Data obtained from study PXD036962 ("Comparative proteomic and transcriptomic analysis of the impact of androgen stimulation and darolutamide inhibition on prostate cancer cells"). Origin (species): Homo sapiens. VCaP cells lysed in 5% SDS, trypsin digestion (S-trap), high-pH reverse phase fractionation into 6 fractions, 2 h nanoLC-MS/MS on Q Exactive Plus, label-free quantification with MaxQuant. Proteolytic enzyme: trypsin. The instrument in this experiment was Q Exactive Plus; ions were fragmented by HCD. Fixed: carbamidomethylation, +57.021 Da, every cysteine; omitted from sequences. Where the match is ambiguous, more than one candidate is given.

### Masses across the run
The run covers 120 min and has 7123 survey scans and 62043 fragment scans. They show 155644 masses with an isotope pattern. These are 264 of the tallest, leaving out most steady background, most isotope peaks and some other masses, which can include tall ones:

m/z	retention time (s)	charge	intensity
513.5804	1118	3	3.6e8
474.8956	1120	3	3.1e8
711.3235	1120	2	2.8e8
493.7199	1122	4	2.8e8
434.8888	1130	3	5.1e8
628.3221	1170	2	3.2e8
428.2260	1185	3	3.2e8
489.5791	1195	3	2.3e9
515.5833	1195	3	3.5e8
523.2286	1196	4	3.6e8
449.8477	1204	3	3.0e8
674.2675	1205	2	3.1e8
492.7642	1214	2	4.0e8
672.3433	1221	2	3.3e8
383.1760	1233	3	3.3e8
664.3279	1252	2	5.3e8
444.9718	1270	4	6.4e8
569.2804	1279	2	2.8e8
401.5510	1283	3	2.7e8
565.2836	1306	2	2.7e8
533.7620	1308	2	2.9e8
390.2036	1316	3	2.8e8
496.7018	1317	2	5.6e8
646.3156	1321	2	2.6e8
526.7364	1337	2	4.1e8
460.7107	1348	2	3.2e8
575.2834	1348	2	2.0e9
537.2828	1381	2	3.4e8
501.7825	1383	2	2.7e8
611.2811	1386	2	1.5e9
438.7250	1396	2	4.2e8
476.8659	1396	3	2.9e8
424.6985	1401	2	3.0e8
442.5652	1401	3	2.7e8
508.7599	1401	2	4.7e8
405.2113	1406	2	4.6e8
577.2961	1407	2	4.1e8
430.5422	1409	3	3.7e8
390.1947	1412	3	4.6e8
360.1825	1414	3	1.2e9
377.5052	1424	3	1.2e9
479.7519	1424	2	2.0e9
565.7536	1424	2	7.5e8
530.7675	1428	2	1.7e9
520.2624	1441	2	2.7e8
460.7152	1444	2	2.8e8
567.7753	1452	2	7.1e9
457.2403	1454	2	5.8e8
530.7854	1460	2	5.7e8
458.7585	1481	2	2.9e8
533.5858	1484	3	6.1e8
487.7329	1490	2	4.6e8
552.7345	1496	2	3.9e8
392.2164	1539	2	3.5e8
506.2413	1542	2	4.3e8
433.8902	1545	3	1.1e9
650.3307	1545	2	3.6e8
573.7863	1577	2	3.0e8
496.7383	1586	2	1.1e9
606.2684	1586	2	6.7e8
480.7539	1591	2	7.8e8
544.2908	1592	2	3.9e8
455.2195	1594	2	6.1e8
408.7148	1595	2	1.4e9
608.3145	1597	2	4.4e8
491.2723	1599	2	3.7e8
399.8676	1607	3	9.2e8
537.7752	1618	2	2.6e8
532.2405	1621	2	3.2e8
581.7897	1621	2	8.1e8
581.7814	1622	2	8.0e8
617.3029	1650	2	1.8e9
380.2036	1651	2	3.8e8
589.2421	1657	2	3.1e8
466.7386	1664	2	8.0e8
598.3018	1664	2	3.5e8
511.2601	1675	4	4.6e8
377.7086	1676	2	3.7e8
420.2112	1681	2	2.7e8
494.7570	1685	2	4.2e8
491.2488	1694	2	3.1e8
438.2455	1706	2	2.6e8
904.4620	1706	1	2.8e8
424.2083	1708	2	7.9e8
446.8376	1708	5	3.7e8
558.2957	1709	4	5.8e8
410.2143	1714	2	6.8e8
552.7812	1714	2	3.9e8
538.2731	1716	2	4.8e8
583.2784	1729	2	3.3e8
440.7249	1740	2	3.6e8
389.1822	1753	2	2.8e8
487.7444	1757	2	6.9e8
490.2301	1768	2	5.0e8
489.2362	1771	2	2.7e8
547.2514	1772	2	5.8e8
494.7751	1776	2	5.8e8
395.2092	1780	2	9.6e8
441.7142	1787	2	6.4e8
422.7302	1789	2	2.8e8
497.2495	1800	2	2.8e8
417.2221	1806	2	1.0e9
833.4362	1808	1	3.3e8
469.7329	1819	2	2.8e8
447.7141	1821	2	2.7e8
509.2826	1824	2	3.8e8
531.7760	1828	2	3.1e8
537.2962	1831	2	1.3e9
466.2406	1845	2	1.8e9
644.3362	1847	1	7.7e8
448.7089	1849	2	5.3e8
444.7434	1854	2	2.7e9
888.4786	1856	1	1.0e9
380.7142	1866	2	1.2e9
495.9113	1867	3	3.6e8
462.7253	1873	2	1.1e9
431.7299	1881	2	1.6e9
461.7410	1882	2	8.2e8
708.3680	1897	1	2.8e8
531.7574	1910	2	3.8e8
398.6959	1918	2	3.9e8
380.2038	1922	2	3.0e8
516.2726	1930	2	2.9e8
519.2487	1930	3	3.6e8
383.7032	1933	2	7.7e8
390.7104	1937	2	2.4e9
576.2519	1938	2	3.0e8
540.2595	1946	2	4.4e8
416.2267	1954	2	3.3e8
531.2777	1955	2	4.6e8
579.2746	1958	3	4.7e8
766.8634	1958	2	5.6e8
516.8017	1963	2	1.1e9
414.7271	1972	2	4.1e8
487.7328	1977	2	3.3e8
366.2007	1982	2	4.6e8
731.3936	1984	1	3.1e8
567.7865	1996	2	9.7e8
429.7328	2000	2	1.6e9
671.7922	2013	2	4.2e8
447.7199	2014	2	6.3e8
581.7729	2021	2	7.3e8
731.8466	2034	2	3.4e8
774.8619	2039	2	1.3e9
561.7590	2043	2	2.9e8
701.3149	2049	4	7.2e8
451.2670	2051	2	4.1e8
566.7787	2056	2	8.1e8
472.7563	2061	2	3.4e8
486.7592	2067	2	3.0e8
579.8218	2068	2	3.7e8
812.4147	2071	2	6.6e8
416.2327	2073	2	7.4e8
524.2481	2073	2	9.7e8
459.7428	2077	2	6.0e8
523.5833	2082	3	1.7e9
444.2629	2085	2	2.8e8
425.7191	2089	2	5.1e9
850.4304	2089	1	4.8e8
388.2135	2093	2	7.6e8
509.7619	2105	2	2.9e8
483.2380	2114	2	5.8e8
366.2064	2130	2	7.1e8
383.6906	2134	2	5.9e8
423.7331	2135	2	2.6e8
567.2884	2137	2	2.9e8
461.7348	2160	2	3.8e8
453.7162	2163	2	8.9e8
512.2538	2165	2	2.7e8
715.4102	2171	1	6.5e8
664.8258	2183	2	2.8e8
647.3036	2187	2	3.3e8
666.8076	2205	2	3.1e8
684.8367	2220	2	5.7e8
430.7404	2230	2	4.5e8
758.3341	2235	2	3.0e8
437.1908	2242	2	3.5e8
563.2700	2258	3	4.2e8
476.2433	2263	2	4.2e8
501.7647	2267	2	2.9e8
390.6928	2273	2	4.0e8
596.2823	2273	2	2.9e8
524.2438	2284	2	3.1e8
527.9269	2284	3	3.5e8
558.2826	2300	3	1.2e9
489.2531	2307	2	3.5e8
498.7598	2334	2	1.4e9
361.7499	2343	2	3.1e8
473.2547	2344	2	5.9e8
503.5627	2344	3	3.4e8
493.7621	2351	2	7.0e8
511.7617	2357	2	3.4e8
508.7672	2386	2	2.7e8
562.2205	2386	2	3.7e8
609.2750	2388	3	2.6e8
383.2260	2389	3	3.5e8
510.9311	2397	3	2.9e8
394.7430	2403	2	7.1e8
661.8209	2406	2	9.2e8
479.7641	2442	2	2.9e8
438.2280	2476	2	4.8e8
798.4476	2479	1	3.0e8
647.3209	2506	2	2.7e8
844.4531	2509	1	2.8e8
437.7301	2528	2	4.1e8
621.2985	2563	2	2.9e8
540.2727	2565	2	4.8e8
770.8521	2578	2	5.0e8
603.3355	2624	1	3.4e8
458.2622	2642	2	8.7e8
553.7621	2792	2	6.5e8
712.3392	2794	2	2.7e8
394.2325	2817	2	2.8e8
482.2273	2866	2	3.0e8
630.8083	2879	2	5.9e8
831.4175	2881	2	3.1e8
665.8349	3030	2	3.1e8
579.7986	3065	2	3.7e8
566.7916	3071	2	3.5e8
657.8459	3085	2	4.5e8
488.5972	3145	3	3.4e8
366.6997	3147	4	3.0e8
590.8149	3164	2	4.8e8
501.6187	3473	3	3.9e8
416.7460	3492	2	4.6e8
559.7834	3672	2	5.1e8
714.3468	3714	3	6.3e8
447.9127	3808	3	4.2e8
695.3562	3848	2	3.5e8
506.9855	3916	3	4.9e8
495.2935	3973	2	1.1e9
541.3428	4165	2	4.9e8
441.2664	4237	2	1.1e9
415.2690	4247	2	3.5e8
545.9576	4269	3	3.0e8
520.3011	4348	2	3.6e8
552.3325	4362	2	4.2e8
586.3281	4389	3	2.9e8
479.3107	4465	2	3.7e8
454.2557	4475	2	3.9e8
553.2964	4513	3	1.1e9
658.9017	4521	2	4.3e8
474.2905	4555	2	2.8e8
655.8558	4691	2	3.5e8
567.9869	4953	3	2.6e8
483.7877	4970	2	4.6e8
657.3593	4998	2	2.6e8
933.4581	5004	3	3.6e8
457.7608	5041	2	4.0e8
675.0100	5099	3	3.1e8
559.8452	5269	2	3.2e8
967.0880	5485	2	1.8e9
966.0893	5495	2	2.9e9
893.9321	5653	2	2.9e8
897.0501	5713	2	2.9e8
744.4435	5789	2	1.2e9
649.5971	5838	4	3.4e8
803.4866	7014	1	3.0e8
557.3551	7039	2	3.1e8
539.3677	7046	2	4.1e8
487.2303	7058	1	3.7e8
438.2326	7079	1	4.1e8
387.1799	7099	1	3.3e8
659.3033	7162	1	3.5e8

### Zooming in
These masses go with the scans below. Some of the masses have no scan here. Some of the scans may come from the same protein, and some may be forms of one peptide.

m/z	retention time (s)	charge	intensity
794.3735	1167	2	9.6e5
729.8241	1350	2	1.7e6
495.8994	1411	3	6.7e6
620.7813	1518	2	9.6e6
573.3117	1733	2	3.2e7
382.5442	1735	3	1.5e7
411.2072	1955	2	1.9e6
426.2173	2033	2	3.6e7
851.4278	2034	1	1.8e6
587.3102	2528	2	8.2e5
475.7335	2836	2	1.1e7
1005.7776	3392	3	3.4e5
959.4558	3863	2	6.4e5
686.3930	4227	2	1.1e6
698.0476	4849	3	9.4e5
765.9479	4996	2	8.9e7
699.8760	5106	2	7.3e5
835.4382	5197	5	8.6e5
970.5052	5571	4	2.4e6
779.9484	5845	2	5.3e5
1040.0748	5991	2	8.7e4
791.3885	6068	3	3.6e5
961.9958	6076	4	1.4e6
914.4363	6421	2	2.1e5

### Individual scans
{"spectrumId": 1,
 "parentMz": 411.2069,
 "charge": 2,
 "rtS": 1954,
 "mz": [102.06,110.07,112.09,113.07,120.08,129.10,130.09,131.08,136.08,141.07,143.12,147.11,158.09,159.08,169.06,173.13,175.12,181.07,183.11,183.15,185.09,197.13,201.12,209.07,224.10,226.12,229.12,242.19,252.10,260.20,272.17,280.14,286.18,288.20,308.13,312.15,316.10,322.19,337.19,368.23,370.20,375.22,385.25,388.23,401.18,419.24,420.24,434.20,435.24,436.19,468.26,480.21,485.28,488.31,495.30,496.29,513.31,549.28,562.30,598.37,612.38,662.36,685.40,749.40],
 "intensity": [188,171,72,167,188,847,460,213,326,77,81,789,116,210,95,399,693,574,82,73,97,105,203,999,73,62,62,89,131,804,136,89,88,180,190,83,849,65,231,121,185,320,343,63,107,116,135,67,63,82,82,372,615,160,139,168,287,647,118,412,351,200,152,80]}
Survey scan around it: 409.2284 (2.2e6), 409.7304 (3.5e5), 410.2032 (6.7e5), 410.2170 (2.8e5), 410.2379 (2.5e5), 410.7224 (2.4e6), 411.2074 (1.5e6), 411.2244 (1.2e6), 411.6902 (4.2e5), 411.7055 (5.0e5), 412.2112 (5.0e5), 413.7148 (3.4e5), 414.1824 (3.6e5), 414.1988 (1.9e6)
Top candidate: EGM[+15.9949]IDIK
ID confidence: confident
From: Ras-related protein Rab-6B (RAB6B, Q9NRW1)
Fragment ions: {"147.11": "y1", "260.20": "y2", "375.22": "y3", "488.31": "y4", "129.10": "y1-H2O", "130.09": "y1-NH3", "242.19": "y2-H2O", "169.06": "b2-H2O", "316.10": "b3-H2O", "102.06": "a1", "159.08": "a2"}

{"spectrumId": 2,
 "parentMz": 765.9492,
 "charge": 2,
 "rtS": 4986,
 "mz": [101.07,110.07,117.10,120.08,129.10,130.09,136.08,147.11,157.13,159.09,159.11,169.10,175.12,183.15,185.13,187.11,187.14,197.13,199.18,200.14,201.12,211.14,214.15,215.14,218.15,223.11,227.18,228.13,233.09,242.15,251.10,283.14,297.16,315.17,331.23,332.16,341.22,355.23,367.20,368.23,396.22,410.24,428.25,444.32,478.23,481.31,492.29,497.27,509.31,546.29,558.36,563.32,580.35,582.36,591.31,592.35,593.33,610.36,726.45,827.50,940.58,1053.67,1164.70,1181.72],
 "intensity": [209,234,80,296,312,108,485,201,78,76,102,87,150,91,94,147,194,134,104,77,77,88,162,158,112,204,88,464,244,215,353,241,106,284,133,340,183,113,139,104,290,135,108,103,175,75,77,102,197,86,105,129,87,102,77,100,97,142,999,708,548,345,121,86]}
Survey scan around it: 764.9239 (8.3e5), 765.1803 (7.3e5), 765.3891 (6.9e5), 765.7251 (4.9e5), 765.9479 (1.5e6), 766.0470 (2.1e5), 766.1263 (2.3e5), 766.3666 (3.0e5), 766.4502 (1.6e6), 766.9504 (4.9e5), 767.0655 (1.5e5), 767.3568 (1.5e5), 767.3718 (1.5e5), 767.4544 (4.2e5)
Top candidate: YSVQLLTPANLLAK
ID confidence: confident
From: RuvB-like 1 (RUVBL1, Q9Y265)
Fragment ions: {"147.11": "y1", "218.15": "y2", "331.23": "y3", "444.32": "y4", "558.36": "y5", "726.45": "y7", "827.50": "y8", "940.58": "y9", "1053.67": "y10", "1181.72": "y11", "251.10": "b2", "478.23": "b4", "591.31": "b5", "129.10": "y1-H2O", "130.09": "y1-NH3", "200.14": "y2-H2O", "201.12": "y2-NH3", "1164.70": "y11-NH3", "582.36": "y11-H2O(2+)", "233.09": "b2-H2O", "332.16": "b3-H2O", "223.11": "a2", "563.32": "a5", "157.13": "int(LA-CO)", "159.11": "int(SV-CO)", "169.10": "int(PA)", "185.13": "int(LA)", "187.11": "int(SV)", "187.14": "int(LT-CO)", "197.13": "int(LT-H2O)", "199.18": "int(LL-CO)", "214.15": "int(QL-CO)", "215.14": "int(LT)", "227.18": "int(LL)", "228.13": "int(VQ)", "242.15": "int(QL)", "283.14": "int(PAN)", "297.16": "int(SVQ-H2O)", "315.17": "int(SVQ)", "341.22": "int(VQL)", "355.23": "int(QLL)", "396.22": "int(PANL)", "428.25": "int(SVQL)", "509.31": "int(PANLL)", "580.35": "int(PANLLA)", "101.07": "imm Q", "136.08": "imm Y"}

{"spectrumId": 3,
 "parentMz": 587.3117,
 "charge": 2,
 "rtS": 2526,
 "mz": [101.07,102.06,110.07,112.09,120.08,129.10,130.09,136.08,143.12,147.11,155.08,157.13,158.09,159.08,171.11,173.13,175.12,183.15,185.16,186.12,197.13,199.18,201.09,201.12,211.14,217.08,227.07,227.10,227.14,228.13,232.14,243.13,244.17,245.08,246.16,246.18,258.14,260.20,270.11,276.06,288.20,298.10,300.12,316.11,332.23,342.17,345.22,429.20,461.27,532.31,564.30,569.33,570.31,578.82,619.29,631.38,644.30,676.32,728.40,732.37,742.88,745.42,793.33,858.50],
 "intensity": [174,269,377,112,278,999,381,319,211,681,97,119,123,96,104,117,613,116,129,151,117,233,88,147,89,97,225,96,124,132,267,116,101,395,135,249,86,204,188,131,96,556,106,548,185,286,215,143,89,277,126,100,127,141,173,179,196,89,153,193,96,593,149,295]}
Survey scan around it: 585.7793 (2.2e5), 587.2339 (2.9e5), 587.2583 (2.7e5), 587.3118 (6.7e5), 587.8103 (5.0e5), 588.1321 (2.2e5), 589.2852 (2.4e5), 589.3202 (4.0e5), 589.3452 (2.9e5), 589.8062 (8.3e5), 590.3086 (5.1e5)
Top candidate: [+27.9949]-ESAINVAEGKK
ID confidence: probable
From: Stomatin-like protein 2, mitochondrial (STOML2, Q9UJZ1)
Fragment ions: {"147.11": "y1", "332.23": "y3", "461.27": "y4", "532.31": "y5", "631.38": "y6", "745.42": "y7", "858.50": "y8", "245.08": "b2", "316.11": "b3", "429.20": "b4", "129.10": "y1-H2O", "130.09": "y1-NH3", "258.14": "y5-NH3(2+)", "728.40": "y7-NH3", "227.07": "b2-H2O", "298.10": "b3-H2O", "217.08": "a2", "102.06": "imm E"}

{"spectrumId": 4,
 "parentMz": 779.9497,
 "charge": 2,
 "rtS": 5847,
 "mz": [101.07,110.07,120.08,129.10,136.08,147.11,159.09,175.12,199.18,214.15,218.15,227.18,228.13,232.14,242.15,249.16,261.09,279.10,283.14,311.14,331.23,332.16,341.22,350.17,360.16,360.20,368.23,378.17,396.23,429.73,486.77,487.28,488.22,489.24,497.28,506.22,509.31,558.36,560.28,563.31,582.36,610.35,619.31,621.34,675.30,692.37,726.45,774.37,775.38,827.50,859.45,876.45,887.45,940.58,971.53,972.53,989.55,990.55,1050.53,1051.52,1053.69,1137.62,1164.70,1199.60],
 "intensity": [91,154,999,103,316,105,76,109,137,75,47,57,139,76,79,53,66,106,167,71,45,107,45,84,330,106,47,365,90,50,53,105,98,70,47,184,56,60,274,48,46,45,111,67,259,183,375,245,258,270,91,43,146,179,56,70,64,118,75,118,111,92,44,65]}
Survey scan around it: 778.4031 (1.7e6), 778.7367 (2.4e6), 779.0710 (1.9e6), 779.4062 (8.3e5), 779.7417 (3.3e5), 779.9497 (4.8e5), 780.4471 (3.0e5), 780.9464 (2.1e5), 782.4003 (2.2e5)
Relative to scan 2, this peptide measures about 28.00 Da heavier. Recurring here: that scan's y1, y2, y3, y5, y7, y8 and y9. Shifted by that mass: that scan's b2 to 279.10, b4 to 506.22, b5 to 619.31.
Top candidate: [+27.9949]-YSVQLLTPANLLAK
ID confidence: probable
From: RuvB-like 1 (RUVBL1, Q9Y265)
Fragment ions: {"147.11": "y1", "218.15": "y2", "331.23": "y3", "558.36": "y5", "726.45": "y7", "827.50": "y8", "940.58": "y9", "279.10": "b2", "378.17": "b3", "506.22": "b4", "619.31": "b5", "129.10": "y1-H2O", "1164.70": "y11-NH3", "582.36": "y11-H2O(2+)", "261.09": "b2-H2O", "360.16": "b3-H2O", "488.22": "b4-H2O", "350.17": "a3", "283.14": "int(PAN)", "341.22": "int(VQL)", "396.23": "int(PANL)", "509.31": "int(PANLL)", "101.07": "imm Q", "136.08": "imm Y"}

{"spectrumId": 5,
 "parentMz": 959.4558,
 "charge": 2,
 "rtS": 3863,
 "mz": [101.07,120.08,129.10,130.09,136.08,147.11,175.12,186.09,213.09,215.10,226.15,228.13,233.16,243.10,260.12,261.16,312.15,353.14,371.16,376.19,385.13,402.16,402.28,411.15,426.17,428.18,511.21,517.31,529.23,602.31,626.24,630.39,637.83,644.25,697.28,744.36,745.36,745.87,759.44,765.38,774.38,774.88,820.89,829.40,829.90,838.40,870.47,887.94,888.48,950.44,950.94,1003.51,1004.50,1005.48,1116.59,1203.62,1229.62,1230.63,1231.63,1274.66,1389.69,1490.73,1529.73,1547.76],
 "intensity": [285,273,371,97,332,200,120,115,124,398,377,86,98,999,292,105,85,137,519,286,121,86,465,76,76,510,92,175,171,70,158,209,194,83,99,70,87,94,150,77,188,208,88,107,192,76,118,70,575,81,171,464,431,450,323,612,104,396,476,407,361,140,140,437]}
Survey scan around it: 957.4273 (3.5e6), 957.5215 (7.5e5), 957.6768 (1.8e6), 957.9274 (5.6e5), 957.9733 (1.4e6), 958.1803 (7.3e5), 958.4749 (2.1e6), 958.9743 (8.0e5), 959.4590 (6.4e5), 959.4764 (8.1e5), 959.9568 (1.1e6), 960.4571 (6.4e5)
Top candidate: [+27.9949]-DVQGTDASLDEELDRVK
ID confidence: probable
From: Stomatin-like protein 2, mitochondrial (STOML2, Q9UJZ1)
Fragment ions: {"147.11": "y1", "402.28": "y3", "517.31": "y4", "630.39": "y5", "759.44": "y6", "888.48": "y7", "1003.51": "y8", "1116.59": "y9", "1203.62": "y10", "602.31": "y10(2+)", "1274.66": "y11", "637.83": "y11(2+)", "1389.69": "y12", "1490.73": "y13", "745.87": "y13(2+)", "1547.76": "y14", "774.38": "y14(2+)", "838.40": "y15(2+)", "887.94": "y16(2+)", "243.10": "b2", "371.16": "b3", "428.18": "b4", "529.23": "b5", "644.25": "b6", "129.10": "y1-H2O", "130.09": "y1-NH3", "870.47": "y7-H2O", "1529.73": "y14-H2O", "765.38": "y14-H2O(2+)", "829.40": "y15-H2O(2+)", "829.90": "y15-NH3(2+)", "353.14": "b3-H2O", "411.15": "b4-NH3", "511.21": "b5-H2O", "626.24": "b6-H2O", "697.28": "b7-H2O", "215.10": "a2", "950.44": "prec-H2O(2+)", "950.94": "prec-NH3(2+)", "186.09": "int(QG)", "228.13": "int(VQ)", "402.16": "int(QGTD)", "101.07": "imm Q", "774.88": "y14(2+) isotope"}

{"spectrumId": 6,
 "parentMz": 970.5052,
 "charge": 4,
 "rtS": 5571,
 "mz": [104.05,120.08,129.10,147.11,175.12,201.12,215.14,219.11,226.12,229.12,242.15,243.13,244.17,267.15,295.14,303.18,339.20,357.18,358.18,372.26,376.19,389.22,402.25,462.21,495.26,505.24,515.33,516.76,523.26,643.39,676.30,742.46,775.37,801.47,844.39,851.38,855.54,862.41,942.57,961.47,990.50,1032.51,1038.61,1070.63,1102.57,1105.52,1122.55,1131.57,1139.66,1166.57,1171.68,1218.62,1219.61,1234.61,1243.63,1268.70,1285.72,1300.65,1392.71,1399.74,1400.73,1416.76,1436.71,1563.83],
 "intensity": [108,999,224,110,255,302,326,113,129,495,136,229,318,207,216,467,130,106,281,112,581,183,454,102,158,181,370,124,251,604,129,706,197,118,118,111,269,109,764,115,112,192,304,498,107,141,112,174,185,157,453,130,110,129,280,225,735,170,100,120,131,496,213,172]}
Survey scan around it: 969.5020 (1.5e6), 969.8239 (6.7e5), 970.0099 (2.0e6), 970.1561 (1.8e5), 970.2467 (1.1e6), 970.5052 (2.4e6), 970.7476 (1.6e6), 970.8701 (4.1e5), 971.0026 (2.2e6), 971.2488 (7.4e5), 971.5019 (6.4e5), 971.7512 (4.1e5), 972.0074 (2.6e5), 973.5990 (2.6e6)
Top candidate: EIIQDVTLHDLDVANARPQGGQDILSMM[+15.9949]GQLMKPK as its M+1 isotope
ID confidence: unlikely
Next best: EIIQDVTLHDLDVANARPQGGQDILSM[+15.9949]MGQLMKPK as its M+1 isotope [unlikely]
These differ only in where the modification sits.
From: RuvB-like 1 (RUVBL1, Q9Y265), if the peptide is right
Fragment ions (first sequence): {"147.11": "y1", "244.17": "y2", "372.26": "y3", "801.47": "y7", "1166.57": "y10", "243.13": "b2", "1392.71": "b12", "1243.63": "b23(2+)", "129.10": "y1-H2O", "1102.57": "y10-CH4SO", "1234.61": "b23-H2O(2+)", "215.14": "a2", "104.05": "imm M"}

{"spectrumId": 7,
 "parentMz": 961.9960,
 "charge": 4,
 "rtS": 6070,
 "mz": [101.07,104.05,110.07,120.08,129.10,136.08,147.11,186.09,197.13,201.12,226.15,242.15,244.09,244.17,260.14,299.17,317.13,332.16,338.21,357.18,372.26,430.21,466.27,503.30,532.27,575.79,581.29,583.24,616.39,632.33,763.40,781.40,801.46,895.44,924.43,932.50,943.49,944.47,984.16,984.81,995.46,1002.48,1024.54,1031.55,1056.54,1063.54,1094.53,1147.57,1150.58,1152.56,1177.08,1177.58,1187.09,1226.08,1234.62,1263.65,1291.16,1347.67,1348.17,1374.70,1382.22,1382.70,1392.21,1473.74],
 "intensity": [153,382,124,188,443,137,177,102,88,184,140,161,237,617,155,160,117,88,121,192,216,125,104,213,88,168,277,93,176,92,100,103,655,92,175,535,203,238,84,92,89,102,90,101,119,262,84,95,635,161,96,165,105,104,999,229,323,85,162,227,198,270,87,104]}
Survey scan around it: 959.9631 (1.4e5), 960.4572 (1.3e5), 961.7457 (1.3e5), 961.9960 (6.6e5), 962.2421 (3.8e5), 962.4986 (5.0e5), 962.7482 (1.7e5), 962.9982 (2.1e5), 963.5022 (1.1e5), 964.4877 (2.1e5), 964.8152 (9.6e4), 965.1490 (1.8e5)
Top candidate: EIIQDVTLHDLDVAN[-17.0265]ARPQGGQDILSMMGQLMKPK
ID confidence: unlikely
Next best: EIIQDVTLHDLDVANARPQ[-17.0265]GGQDILSMMGQLMKPK [unlikely]
These differ only in where the modification sits.
From: RuvB-like 1 (RUVBL1, Q9Y265), if the peptide is right
Fragment ions (first sequence): {"147.11": "y1", "244.17": "y2", "372.26": "y3", "503.30": "y4", "616.39": "y5", "801.46": "y7", "932.50": "y8", "1063.54": "y9", "532.27": "y9(2+)", "1150.58": "y10", "575.79": "y10(2+)", "1263.65": "y11", "632.33": "y11(2+)", "1056.54": "b19(2+)", "1177.58": "b22(2+)", "1348.17": "b25(2+)", "129.10": "y1-H2O", "226.15": "y2-H2O", "338.21": "b3-H2O", "466.27": "b4-H2O", "581.29": "b5-H2O", "781.40": "b7-H2O", "1031.55": "b9-H2O", "1147.57": "b10-NH3", "1374.70": "b12-H2O", "1473.74": "b13-H2O", "1226.08": "b23-H2O(2+)", "1382.70": "b26-H2O(2+)", "186.09": "int(QG)", "201.12": "int(VT)", "242.15": "int(IQ)", "244.09": "int(QD)", "260.14": "int(MK)", "299.17": "int(GQL)", "317.13": "int(MGQ)", "357.18": "int(IQD)", "430.21": "int(MGQL)", "101.07": "imm Q", "104.05": "imm M", "110.07": "imm H"}

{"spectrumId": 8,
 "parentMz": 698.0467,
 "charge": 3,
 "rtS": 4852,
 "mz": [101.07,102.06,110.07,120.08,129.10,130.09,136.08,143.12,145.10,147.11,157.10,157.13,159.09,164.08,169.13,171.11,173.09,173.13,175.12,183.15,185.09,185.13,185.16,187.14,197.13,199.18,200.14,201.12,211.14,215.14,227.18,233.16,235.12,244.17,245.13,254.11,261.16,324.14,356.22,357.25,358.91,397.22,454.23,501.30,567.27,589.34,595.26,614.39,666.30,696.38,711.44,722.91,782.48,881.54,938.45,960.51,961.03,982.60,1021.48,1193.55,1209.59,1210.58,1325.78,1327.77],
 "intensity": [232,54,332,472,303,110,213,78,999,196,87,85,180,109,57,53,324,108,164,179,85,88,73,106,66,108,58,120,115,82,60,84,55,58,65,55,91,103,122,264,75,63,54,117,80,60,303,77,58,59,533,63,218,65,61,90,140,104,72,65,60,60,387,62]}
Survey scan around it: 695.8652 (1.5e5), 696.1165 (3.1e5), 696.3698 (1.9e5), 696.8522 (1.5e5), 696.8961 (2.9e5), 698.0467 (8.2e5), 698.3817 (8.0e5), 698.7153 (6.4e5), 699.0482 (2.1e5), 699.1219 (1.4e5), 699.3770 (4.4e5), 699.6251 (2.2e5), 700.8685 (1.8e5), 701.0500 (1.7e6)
Top candidate: TAN[+0.9840]GVWHPFVTVAPLGSPLK
ID confidence: probable
From: von Willebrand factor A domain-containing protein 8 (VWA8, A3KMH1)
Fragment ions: {"147.11": "y1", "357.25": "y3", "501.30": "y5", "614.39": "y6", "711.44": "y7", "356.22": "y7(2+)", "782.48": "y8", "881.54": "y9", "982.60": "y10", "1325.78": "y13", "173.09": "b2", "129.10": "y1-H2O", "130.09": "y1-NH3", "722.91": "y14-H2O(2+)", "145.10": "a2", "143.12": "int(VA-CO)", "157.10": "int(GV)", "171.11": "int(VA)", "173.13": "int(VT-CO)", "183.15": "int(PL-CO)", "185.09": "int(SP)", "201.12": "int(VT)", "211.14": "int(PL)", "235.12": "int(HP)", "245.13": "int(PF)", "324.14": "int(WH)", "110.07": "imm H", "120.08": "imm F", "159.09": "imm W"}

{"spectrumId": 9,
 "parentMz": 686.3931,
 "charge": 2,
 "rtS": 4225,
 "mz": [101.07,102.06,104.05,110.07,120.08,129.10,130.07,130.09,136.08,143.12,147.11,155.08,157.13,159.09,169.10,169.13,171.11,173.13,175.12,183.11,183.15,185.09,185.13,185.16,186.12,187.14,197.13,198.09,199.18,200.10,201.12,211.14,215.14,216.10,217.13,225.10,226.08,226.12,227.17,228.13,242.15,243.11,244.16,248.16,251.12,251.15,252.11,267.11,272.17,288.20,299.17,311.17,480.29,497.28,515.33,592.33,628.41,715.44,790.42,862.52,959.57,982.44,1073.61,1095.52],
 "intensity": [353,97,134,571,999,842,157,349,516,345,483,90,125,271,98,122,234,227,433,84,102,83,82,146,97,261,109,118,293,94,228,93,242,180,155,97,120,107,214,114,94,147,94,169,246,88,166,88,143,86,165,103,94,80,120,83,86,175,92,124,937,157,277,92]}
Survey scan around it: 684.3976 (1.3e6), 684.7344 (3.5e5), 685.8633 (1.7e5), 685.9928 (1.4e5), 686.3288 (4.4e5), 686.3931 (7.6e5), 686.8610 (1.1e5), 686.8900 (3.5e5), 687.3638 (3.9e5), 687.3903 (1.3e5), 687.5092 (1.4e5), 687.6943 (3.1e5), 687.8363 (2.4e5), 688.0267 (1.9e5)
Top candidate: VAQNPFSIQVIR
ID confidence: confident
From: Sucrase-isomaltase, intestinal (SI, P14410)
Fragment ions: {"175.12": "y1", "288.20": "y2", "515.33": "y4", "628.41": "y5", "715.44": "y6", "862.52": "y7", "959.57": "y8", "480.29": "y8(2+)", "1073.61": "y9", "171.11": "b2", "299.17": "b3", "592.33": "y10-H2O(2+)", "143.12": "a2", "101.07": "imm Q", "120.08": "imm F"}

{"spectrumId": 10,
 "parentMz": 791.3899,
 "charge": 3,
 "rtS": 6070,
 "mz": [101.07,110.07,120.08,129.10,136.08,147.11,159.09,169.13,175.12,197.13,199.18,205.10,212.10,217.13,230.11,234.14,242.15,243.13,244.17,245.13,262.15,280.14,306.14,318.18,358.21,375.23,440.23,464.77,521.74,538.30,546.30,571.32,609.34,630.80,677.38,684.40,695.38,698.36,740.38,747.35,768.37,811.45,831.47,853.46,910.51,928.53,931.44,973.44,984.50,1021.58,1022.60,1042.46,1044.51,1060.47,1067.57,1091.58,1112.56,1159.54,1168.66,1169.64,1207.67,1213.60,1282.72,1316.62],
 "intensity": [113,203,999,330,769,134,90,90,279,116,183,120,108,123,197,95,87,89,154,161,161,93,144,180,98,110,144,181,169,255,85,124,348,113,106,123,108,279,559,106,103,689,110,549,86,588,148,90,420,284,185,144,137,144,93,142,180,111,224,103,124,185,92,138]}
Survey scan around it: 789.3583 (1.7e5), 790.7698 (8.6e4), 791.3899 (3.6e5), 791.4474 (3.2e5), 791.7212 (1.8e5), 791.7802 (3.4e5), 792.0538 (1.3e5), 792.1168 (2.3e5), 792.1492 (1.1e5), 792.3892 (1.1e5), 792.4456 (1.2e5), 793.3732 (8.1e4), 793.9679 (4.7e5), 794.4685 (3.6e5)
Top candidate: SDTLKDSPESVTQMLMAYLSR
ID confidence: confident
From: Rho GTPase-activating protein 32 (ARHGAP32, A7KAX9)
Fragment ions: {"175.12": "y1", "262.15": "y2", "375.23": "y3", "538.30": "y4", "609.34": "y5", "740.38": "y6", "853.46": "y7", "984.50": "y8", "1112.56": "y9", "1213.60": "y10", "747.35": "b7", "973.44": "b9", "1060.47": "b10", "1159.54": "b11", "630.80": "b12(2+)", "358.21": "y3-NH3", "1042.46": "b10-H2O", "521.74": "b10-H2O(2+)", "101.07": "imm Q", "136.08": "imm Y"}

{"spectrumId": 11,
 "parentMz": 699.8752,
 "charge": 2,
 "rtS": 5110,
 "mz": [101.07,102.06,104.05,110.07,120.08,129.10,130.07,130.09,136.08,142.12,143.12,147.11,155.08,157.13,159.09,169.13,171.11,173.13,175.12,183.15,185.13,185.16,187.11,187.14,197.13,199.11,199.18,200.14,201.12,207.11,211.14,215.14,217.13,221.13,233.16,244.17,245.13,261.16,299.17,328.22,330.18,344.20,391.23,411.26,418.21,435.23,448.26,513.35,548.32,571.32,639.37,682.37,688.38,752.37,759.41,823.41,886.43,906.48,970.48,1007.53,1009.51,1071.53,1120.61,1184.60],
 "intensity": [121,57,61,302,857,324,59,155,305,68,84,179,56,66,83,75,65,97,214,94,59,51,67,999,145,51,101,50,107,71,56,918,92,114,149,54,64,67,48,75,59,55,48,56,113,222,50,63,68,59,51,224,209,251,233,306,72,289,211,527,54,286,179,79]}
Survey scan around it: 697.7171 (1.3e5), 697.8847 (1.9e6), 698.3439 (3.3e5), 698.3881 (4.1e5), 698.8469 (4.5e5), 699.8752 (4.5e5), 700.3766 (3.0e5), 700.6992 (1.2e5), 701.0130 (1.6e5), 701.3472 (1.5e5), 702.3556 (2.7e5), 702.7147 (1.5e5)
Top candidate: TLITFAGM[+15.9949]IPYR
ID confidence: confident
From: Nuclear pore complex protein Nup93 (NUP93, Q8N1F7)
Fragment ions: {"175.12": "y1", "435.23": "y3", "548.32": "y4", "752.37": "y6", "823.41": "y7", "970.48": "y8", "1071.53": "y9", "1184.60": "y10", "215.14": "b2", "328.22": "b3", "418.21": "y3-NH3", "688.38": "y6-CH4SO", "759.41": "y7-CH4SO", "906.48": "y8-CH4SO", "1007.53": "y9-CH4SO", "1120.61": "y10-CH4SO", "197.13": "b2-H2O", "411.26": "b4-H2O", "187.14": "a2", "183.15": "int(IP-CO)", "211.14": "int(IP)", "104.05": "imm M", "120.08": "imm F", "136.08": "imm Y"}

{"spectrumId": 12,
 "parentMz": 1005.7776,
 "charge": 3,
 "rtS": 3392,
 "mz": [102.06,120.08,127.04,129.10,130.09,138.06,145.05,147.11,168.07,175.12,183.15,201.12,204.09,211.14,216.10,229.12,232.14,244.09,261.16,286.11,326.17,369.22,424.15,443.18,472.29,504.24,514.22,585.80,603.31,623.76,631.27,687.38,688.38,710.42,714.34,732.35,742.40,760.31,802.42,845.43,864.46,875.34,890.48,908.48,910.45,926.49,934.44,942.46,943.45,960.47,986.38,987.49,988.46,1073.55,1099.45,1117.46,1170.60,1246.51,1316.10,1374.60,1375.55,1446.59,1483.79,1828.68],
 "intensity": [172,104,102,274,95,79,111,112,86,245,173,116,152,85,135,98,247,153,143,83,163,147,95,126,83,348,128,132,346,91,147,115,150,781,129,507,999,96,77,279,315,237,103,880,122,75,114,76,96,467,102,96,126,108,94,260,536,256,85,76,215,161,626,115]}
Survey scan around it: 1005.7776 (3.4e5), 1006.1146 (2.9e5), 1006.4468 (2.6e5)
Top candidate: EREESEDELEEANGNNPIDIEVDQNK
ID confidence: confident
From: REST corepressor 1 (RCOR1, Q9UKL0)
Fragment ions: {"147.11": "y1", "261.16": "y2", "504.24": "y4", "603.31": "y5", "732.35": "y6", "845.43": "y7", "960.47": "y8", "1073.55": "y9", "1170.60": "y10", "585.80": "y10(2+)", "631.27": "b5", "760.31": "b6", "875.34": "b7", "1117.46": "b9", "1246.51": "b10", "623.76": "b10(2+)", "1375.55": "b11", "1446.59": "b12", "129.10": "y1-H2O", "130.09": "y1-NH3", "714.34": "y6-H2O", "942.46": "y8-H2O", "943.45": "y8-NH3", "986.38": "b8-H2O", "1099.45": "b9-H2O", "102.06": "a1", "183.15": "int(PI-CO)", "201.12": "int(ID-CO)", "211.14": "int(PI)", "216.10": "int(DQ-CO)", "229.12": "int(ID)", "244.09": "int(DQ)", "286.11": "int(NGN)", "326.17": "int(PID)"}

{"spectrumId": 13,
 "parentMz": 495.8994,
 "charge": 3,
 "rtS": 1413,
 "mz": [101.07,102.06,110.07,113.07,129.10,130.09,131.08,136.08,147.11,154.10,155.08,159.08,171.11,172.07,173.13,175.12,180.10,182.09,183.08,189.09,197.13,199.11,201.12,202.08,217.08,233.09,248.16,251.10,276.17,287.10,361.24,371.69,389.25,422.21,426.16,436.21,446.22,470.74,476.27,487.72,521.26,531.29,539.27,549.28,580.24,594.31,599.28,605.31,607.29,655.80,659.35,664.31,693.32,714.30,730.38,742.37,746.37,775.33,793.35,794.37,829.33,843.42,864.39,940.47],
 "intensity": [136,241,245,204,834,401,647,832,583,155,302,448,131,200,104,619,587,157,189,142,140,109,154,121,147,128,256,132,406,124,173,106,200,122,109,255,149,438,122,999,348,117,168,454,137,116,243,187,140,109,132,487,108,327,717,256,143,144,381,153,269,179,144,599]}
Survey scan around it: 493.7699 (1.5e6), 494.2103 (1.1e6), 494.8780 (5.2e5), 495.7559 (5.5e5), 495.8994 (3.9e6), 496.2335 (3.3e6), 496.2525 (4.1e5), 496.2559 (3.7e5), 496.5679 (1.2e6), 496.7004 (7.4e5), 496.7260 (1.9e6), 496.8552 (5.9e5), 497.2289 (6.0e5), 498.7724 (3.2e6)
Top candidate: ASNGDTPTHEDLTK
ID confidence: confident
From: Protein 4.1 (EPB41, P11171)
Fragment ions: {"147.11": "y1", "248.16": "y2", "361.24": "y3", "476.27": "y4", "605.31": "y5", "742.37": "y6", "371.69": "y6(2+)", "843.42": "y7", "422.21": "y7(2+)", "940.47": "y8", "470.74": "y8(2+)", "521.26": "y9(2+)", "607.29": "y11(2+)", "664.31": "y12(2+)", "159.08": "b2", "129.10": "y1-H2O", "130.09": "y1-NH3", "655.80": "y12-NH3(2+)", "131.08": "a2", "287.10": "int(NGD)", "580.24": "int(PTHED)", "693.32": "int(PTHEDL)", "102.06": "imm E", "110.07": "imm H"}
Probably co-isolated: QAEDCITR (2+, m/z 496.73): y1 175.12, y2 276.17, y3 389.25, y4 549.28, y6 793.35, y7 864.39

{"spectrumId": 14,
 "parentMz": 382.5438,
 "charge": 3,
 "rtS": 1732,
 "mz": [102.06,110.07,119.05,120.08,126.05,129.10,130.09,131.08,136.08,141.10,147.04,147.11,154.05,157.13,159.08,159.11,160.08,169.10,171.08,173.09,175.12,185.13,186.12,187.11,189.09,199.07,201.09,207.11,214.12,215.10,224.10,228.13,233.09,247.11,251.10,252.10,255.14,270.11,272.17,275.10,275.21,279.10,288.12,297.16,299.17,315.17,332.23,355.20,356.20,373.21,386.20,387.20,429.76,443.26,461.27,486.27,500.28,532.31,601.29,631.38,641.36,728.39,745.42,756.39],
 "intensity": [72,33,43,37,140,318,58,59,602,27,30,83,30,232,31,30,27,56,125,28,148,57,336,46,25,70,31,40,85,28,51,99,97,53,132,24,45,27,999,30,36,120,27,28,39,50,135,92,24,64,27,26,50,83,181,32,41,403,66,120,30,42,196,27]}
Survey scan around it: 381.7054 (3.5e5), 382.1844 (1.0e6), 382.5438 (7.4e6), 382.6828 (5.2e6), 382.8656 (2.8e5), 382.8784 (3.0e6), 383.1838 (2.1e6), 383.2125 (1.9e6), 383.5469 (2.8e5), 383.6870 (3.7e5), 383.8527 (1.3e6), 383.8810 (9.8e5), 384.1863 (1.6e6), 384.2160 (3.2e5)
Compared with scan 3, the neutral mass is about 28.00 Da lighter. The peaks in common include scan 3's y1, y3, y4, y5, y6 and y7. Shifted by that mass: that scan's b3 to 288.12.
Top candidate: ESAINVAEGKK
ID confidence: confident
From: Stomatin-like protein 2, mitochondrial (STOML2, Q9UJZ1)
Fragment ions: {"147.11": "y1", "275.21": "y2", "332.23": "y3", "461.27": "y4", "532.31": "y5", "631.38": "y6", "745.42": "y7", "373.21": "y7(2+)", "429.76": "y8(2+)", "288.12": "b3", "129.10": "y1-H2O", "130.09": "y1-NH3", "443.26": "y4-H2O", "728.39": "y7-NH3", "500.28": "y10-NH3(2+)", "199.07": "b2-H2O", "270.11": "b3-H2O", "102.06": "a1", "189.09": "a2", "297.16": "int(EGK-H2O)", "299.17": "int(AIN)", "315.17": "int(EGK)", "386.20": "int(SAIN)"}

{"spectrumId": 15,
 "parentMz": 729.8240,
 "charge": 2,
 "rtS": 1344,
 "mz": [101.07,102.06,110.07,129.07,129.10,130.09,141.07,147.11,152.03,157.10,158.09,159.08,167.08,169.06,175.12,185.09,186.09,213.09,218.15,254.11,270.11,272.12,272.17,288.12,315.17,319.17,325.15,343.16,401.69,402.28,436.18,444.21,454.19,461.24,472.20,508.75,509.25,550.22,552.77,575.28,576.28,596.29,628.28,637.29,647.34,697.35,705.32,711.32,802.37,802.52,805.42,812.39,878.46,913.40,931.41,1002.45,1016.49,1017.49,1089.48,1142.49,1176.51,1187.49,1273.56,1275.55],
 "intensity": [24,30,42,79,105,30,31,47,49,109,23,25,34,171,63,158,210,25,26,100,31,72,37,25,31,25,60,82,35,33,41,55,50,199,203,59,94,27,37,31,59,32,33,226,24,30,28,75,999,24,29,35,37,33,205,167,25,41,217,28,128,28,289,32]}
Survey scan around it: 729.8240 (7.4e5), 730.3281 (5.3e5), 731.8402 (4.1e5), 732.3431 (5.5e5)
Top candidate: GQPSSAEPEDAAGSR
ID confidence: confident
From: Tumor necrosis factor alpha-induced protein 2 (TNFAIP2, Q03169)
Fragment ions: {"175.12": "y1", "319.17": "y3", "461.24": "y5", "576.28": "y6", "705.32": "y7", "802.37": "y8", "401.69": "y8(2+)", "931.41": "y9", "1002.45": "y10", "1089.48": "y11", "1176.51": "y12", "1273.56": "y13", "637.29": "y13(2+)", "186.09": "b2", "913.40": "y9-H2O", "628.28": "y13-H2O(2+)", "169.06": "b2-NH3", "158.09": "a2", "129.07": "int(AG)", "141.07": "int(SA-H2O)", "157.10": "int(PS-CO)", "159.08": "int(SA)", "167.08": "int(PS-H2O)", "185.09": "int(PS)", "254.11": "int(PSS-H2O)", "270.11": "int(SAE-H2O)", "272.12": "int(PSS)", "288.12": "int(SAE)", "343.16": "int(PSSA)", "472.20": "int(PSSAE)", "101.07": "imm Q", "102.06": "imm E"}

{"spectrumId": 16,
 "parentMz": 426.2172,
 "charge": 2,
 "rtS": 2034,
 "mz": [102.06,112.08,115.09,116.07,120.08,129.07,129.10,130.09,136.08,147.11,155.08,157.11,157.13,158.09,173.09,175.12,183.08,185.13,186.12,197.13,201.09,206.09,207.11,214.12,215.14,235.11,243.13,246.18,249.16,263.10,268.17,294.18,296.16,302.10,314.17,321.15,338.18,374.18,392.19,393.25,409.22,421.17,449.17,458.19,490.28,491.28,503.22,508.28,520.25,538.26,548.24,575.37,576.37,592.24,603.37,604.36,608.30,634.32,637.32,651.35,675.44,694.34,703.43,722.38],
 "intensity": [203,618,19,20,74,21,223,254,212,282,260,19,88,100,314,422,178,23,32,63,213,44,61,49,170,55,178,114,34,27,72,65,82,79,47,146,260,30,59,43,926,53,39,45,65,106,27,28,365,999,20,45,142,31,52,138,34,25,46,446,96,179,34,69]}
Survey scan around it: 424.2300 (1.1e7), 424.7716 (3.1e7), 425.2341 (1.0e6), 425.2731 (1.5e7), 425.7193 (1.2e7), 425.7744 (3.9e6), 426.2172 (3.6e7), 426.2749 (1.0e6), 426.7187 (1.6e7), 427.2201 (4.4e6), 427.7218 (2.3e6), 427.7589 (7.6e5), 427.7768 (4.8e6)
Top candidate: EALEAYR
ID confidence: confident
From: DNA polymerase epsilon subunit 3 (POLE3, Q9NRF9)
Fragment ions: {"175.12": "y1", "338.18": "y2", "409.22": "y3", "538.26": "y4", "651.35": "y5", "722.38": "y6", "201.09": "b2", "314.17": "b3", "157.11": "y1-H2O", "158.09": "y1-NH3", "321.15": "y2-NH3", "392.19": "y3-NH3", "520.25": "y4-H2O", "634.32": "y5-NH3", "183.08": "b2-H2O", "296.16": "b3-H2O", "102.06": "a1", "173.09": "a2", "157.13": "int(AL-CO)", "185.13": "int(AL)", "207.11": "int(AY-CO)", "215.14": "int(LE-CO)", "235.11": "int(AY)", "243.13": "int(LE)", "136.08": "imm Y"}

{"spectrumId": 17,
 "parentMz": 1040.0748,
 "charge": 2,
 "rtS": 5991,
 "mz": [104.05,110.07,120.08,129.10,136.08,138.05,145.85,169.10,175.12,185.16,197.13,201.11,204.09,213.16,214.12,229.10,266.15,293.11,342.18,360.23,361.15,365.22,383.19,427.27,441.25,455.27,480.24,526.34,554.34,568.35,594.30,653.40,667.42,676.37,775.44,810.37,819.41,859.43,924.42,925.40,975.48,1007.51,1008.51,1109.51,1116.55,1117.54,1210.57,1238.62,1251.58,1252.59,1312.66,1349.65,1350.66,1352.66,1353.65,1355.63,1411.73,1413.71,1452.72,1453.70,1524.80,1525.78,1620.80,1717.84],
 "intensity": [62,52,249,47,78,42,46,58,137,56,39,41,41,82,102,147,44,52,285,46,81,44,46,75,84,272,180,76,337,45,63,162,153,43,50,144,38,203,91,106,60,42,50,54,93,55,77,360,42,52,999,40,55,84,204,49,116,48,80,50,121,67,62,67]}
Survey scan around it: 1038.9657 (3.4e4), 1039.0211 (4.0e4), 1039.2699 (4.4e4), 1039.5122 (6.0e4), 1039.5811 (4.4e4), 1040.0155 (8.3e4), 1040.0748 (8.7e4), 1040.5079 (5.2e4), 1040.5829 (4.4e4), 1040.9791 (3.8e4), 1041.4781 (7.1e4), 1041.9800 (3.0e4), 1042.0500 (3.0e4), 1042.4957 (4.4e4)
Top candidate: VLPMLLVPVPAEAMGQLGSR as its M+1 isotope
ID confidence: likely
From: Spatacsin (SPG11, Q96JI7), if the peptide is right
Fragment ions: {"175.12": "y1", "819.41": "y8", "1116.55": "y11", "1312.66": "y13", "1411.73": "y14", "213.16": "b2", "441.25": "b4", "554.34": "b5", "667.42": "b6", "185.16": "a2", "526.34": "a5", "342.18": "int(LPM)", "365.22": "int(PVPA)", "455.27": "int(LPML)", "104.05": "imm M"}

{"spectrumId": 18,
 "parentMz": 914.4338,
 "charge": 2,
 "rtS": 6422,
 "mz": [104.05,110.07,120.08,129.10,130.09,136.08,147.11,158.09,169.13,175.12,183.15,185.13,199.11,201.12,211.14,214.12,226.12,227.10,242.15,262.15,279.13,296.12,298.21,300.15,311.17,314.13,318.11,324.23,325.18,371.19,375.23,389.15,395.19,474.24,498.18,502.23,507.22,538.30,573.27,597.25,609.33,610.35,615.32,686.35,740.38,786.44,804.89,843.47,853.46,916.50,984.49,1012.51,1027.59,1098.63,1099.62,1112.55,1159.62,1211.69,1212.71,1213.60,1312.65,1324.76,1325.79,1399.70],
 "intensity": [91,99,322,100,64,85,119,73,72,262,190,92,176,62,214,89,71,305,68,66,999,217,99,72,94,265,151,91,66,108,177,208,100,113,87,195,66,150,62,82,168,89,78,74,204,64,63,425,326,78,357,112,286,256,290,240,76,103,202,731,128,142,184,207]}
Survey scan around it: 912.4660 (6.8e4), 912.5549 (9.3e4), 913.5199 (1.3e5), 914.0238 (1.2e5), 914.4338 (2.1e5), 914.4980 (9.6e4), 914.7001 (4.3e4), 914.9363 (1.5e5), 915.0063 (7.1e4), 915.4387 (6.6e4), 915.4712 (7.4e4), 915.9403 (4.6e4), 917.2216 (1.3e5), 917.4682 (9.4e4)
Relative to scan 10, the neutral mass is about 544.29 Da lighter. Shared peaks include scan 10's y3, y4, y5, y6, y7, y8, y9 and y10.
Top candidate: DSPESVTQMLMAYLSR
ID confidence: confident
From: Rho GTPase-activating protein 32 (ARHGAP32, A7KAX9)
Fragment ions: {"175.12": "y1", "262.15": "y2", "375.23": "y3", "538.30": "y4", "609.33": "y5", "740.38": "y6", "853.46": "y7", "984.49": "y8", "1112.55": "y9", "1213.60": "y10", "1312.65": "y11", "1399.70": "y12", "158.09": "y1-NH3", "804.89": "y14-NH3(2+)", "498.18": "b5-H2O", "597.25": "b6-H2O", "296.12": "int(SPE-H2O)", "314.13": "int(SPE)", "474.24": "int(TQML)", "104.05": "imm M", "136.08": "imm Y"}
Probably co-isolated: MADAIILAIAGGQELLAR (2+, m/z 913.52): b3 318.11, b4 389.15, b5 502.23, b6 615.32, y7 786.44, y8 843.47, y10 1027.59, y11 1098.63

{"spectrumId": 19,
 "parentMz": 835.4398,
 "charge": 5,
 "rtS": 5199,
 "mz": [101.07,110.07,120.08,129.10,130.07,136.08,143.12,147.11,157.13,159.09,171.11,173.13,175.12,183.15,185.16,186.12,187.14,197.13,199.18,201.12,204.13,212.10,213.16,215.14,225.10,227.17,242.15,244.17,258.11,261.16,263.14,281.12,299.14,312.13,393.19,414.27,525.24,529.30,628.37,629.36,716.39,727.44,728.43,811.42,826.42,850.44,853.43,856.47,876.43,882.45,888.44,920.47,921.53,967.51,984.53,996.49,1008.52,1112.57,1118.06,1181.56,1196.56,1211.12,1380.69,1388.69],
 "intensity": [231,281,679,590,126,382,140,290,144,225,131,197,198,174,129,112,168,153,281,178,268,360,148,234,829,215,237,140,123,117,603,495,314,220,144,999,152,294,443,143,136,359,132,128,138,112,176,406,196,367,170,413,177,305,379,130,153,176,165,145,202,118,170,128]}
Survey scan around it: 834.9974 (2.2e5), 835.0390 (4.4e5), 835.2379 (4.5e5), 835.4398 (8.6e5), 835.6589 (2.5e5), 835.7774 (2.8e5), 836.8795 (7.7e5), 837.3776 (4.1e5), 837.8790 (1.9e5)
Top candidate: SHSVGGPLQNIDFTQRPFHGISTVSLPNSLQEVVDPLGK as its M+2 isotope
ID confidence: likely
Next best: SHSVGGPLQN[+0.9840]IDFTQRPFHGISTVSLPNSLQEVVDPLGK as its M+1 isotope [unlikely]
The 1 Da shift has two readings: isotope or deamidation.
From: DENN domain-containing protein 4C (DENND4C, Q5VZ89), if the peptide is right
Fragment ions (first sequence): {"147.11": "y1", "204.13": "y2", "414.27": "y4", "529.30": "y5", "628.37": "y6", "727.44": "y7", "856.47": "y8", "984.53": "y9", "225.10": "b2", "312.13": "b3", "525.24": "b6", "826.42": "b23(3+)", "888.44": "b25(3+)", "1388.69": "b26(2+)", "996.49": "b28(3+)", "129.10": "y1-H2O", "186.12": "y2-H2O", "967.51": "y9-NH3", "393.19": "b4-H2O", "143.12": "int(GI-CO)", "171.11": "int(GI)", "173.13": "int(IS-CO)", "201.12": "int(IS)", "212.10": "int(PN)", "242.15": "int(LQ)", "258.11": "int(QE)", "281.12": "int(PNS-H2O)", "299.14": "int(PNS)", "101.07": "imm Q", "110.07": "imm H", "120.08": "imm F"}

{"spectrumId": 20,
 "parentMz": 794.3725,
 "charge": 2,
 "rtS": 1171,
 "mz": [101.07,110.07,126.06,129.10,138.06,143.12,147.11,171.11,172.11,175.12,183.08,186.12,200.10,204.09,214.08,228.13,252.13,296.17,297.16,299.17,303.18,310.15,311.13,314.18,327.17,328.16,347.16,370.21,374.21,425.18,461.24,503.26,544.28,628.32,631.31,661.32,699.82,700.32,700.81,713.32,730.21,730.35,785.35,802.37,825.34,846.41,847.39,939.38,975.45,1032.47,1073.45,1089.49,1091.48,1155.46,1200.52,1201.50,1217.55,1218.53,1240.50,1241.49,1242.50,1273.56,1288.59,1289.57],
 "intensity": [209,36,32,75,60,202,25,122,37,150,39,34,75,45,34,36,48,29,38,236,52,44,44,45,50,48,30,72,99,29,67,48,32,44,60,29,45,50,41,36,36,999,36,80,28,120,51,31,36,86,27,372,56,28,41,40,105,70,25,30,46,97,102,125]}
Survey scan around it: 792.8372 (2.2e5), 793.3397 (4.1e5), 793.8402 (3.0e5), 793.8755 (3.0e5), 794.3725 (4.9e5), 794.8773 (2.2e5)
Top candidate: KGQPSSAEPEDAAGSR as its M+1 isotope
ID confidence: likely
From: Tumor necrosis factor alpha-induced protein 2 (TNFAIP2, Q03169), if the peptide is right
Fragment ions: {"175.12": "y1", "461.24": "y5", "802.37": "y8", "1089.49": "y11", "1273.56": "y13", "186.12": "b2", "314.18": "b3", "296.17": "b3-H2O", "297.16": "b3-NH3", "785.35": "prec-NH3(2+)", "101.07": "imm Q"}

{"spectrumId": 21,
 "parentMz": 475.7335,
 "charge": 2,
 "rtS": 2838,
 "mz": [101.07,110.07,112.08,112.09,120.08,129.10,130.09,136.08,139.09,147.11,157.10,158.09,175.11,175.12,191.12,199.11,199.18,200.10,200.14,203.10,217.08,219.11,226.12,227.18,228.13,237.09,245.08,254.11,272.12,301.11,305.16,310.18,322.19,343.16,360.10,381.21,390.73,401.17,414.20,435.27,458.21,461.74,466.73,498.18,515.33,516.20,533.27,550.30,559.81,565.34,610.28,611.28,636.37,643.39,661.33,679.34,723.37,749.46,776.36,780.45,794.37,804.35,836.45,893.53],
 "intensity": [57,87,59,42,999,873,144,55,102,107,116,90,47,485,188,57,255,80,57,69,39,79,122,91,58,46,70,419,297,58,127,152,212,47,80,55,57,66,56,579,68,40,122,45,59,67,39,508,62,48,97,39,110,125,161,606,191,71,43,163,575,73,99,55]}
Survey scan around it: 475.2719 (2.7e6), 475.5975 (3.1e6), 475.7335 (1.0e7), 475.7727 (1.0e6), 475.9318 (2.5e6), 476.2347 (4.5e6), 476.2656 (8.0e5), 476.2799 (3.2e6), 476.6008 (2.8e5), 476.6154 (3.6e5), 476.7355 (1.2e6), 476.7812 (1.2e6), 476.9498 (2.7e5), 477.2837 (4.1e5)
Top candidate: RDEDIFR
ID confidence: possible
Next best: RDEDLFR [possible]
The I/L forms fit the peaks equally well.
From: Testis-expressed protein 30 (TEX30, Q5JUR7) (or a close relative)
Fragment ions (first sequence): {"175.12": "y1", "322.19": "y2", "435.27": "y3", "550.30": "y4", "679.34": "y5", "794.37": "y6", "776.36": "b6", "158.09": "y1-NH3", "305.16": "y2-NH3", "533.27": "y4-NH3", "661.33": "y5-H2O", "611.28": "b5-H2O", "217.08": "int(DE-CO)", "245.08": "int(DE)", "360.10": "int(DED)", "112.09": "imm R-NH3", "120.08": "imm F"}

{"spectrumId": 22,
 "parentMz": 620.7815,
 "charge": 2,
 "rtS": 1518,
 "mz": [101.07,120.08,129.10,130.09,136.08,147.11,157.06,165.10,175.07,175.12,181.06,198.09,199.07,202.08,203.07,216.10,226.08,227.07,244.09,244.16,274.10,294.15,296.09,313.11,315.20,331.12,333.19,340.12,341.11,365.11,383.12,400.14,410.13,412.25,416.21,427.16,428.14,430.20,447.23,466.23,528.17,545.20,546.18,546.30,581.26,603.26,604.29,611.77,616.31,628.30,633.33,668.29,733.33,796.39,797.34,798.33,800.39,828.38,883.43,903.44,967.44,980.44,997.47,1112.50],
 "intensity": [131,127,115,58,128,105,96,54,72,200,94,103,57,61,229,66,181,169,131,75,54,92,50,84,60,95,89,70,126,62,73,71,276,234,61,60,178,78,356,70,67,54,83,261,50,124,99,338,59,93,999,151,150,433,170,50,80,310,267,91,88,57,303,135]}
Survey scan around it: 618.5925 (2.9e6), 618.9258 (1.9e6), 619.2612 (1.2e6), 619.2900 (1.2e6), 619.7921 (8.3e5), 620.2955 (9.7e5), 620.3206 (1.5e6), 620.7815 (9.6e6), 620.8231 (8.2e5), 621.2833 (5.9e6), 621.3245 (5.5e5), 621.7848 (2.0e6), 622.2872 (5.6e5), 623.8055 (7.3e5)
Top candidate: QDNSYSVNSAR
ID confidence: confident
From: Sucrase-isomaltase, intestinal (SI, P14410)
Fragment ions: {"175.12": "y1", "333.19": "y3", "447.23": "y4", "546.30": "y5", "633.33": "y6", "796.39": "y7", "883.43": "y8", "997.47": "y9", "1112.50": "y10", "244.09": "b2", "430.20": "y4-NH3", "616.31": "y6-NH3", "980.44": "y9-NH3", "226.08": "b2-H2O", "227.07": "b2-NH3", "340.12": "b3-H2O", "341.11": "b3-NH3", "427.16": "b4-H2O", "428.14": "b4-NH3", "101.07": "a1", "216.10": "a2", "611.77": "prec-H2O(2+)", "202.08": "int(NS)", "136.08": "imm Y"}
Probably co-isolated: RNEIDAEPPAK (2+, m/z 620.32): y1 147.11, y3 315.20, y4 412.25, b5 628.30, b7 828.38

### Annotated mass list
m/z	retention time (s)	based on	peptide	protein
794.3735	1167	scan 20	KGQPSSAEPEDAAGSR as its M+1 isotope (uncertain)	TNFAIP2, if the peptide is right
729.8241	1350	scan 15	GQPSSAEPEDAAGSR	TNFAIP2
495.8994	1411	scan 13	ASNGDTPTHEDLTK	EPB41
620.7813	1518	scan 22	QDNSYSVNSAR	SI
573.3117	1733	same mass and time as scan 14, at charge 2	ESAINVAEGKK	STOML2
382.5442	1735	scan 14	ESAINVAEGKK	STOML2
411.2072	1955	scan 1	EGM[+15.9949]IDIK	RAB6B
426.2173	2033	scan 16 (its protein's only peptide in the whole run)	EALEAYR	POLE3 (rests on one peptide)
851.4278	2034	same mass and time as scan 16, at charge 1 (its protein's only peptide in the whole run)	EALEAYR	POLE3 (rests on one peptide)
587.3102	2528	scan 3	[+27.9949]-ESAINVAEGKK	STOML2
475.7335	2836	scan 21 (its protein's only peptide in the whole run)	RDEDIFR (I or L uncertain)	TEX30 (or a close relative) (rests on one peptide)
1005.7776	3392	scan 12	EREESEDELEEANGNNPIDIEVDQNK	RCOR1
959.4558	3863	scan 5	[+27.9949]-DVQGTDASLDEELDRVK	STOML2
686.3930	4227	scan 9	VAQNPFSIQVIR	SI
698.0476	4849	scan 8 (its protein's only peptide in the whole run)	TAN[+0.9840]GVWHPFVTVAPLGSPLK	VWA8 (rests on one peptide)
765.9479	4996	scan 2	YSVQLLTPANLLAK	RUVBL1
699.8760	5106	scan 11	TLITFAGM[+15.9949]IPYR	NUP93
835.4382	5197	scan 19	SHSVGGPLQNIDFTQRPFHGISTVSLPNSLQEVVDPLGK as its M+2 isotope (uncertain)	DENND4C, if the peptide is right
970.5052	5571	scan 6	EIIQDVTLHDLDVANARPQGGQDILSMM[+15.9949]GQLMKPK as its M+1 isotope (only a guess)	RUVBL1, if the peptide is right
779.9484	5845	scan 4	[+27.9949]-YSVQLLTPANLLAK	RUVBL1
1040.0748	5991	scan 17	VLPMLLVPVPAEAMGQLGSR as its M+1 isotope (uncertain)	SPG11, if the peptide is right
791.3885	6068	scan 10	SDTLKDSPESVTQMLMAYLSR	ARHGAP32
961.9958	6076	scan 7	EIIQDVTLHDLDVAN[-17.0265]ARPQGGQDILSMMGQLMKPK (only a guess)	RUVBL1, if the peptide is right
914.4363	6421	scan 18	DSPESVTQMLMAYLSR	ARHGAP32

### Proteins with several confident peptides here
- Scans 3, 5 and 14: 2 peptides of Stomatin-like protein 2, mitochondrial (STOML2, Q9UJZ1). These scans cover residues 212-222 and 338-354 of its 356 residues.
- Scans 9 and 22: 2 peptides of Sucrase-isomaltase, intestinal (SI, P14410). These scans cover residues 194-205 and 979-989 of its 1827 residues.
- Scans 10 and 18: 2 peptides of Rho GTPase-activating protein 32 (ARHGAP32, A7KAX9). These scans cover residues 201-221 of its 2087 residues.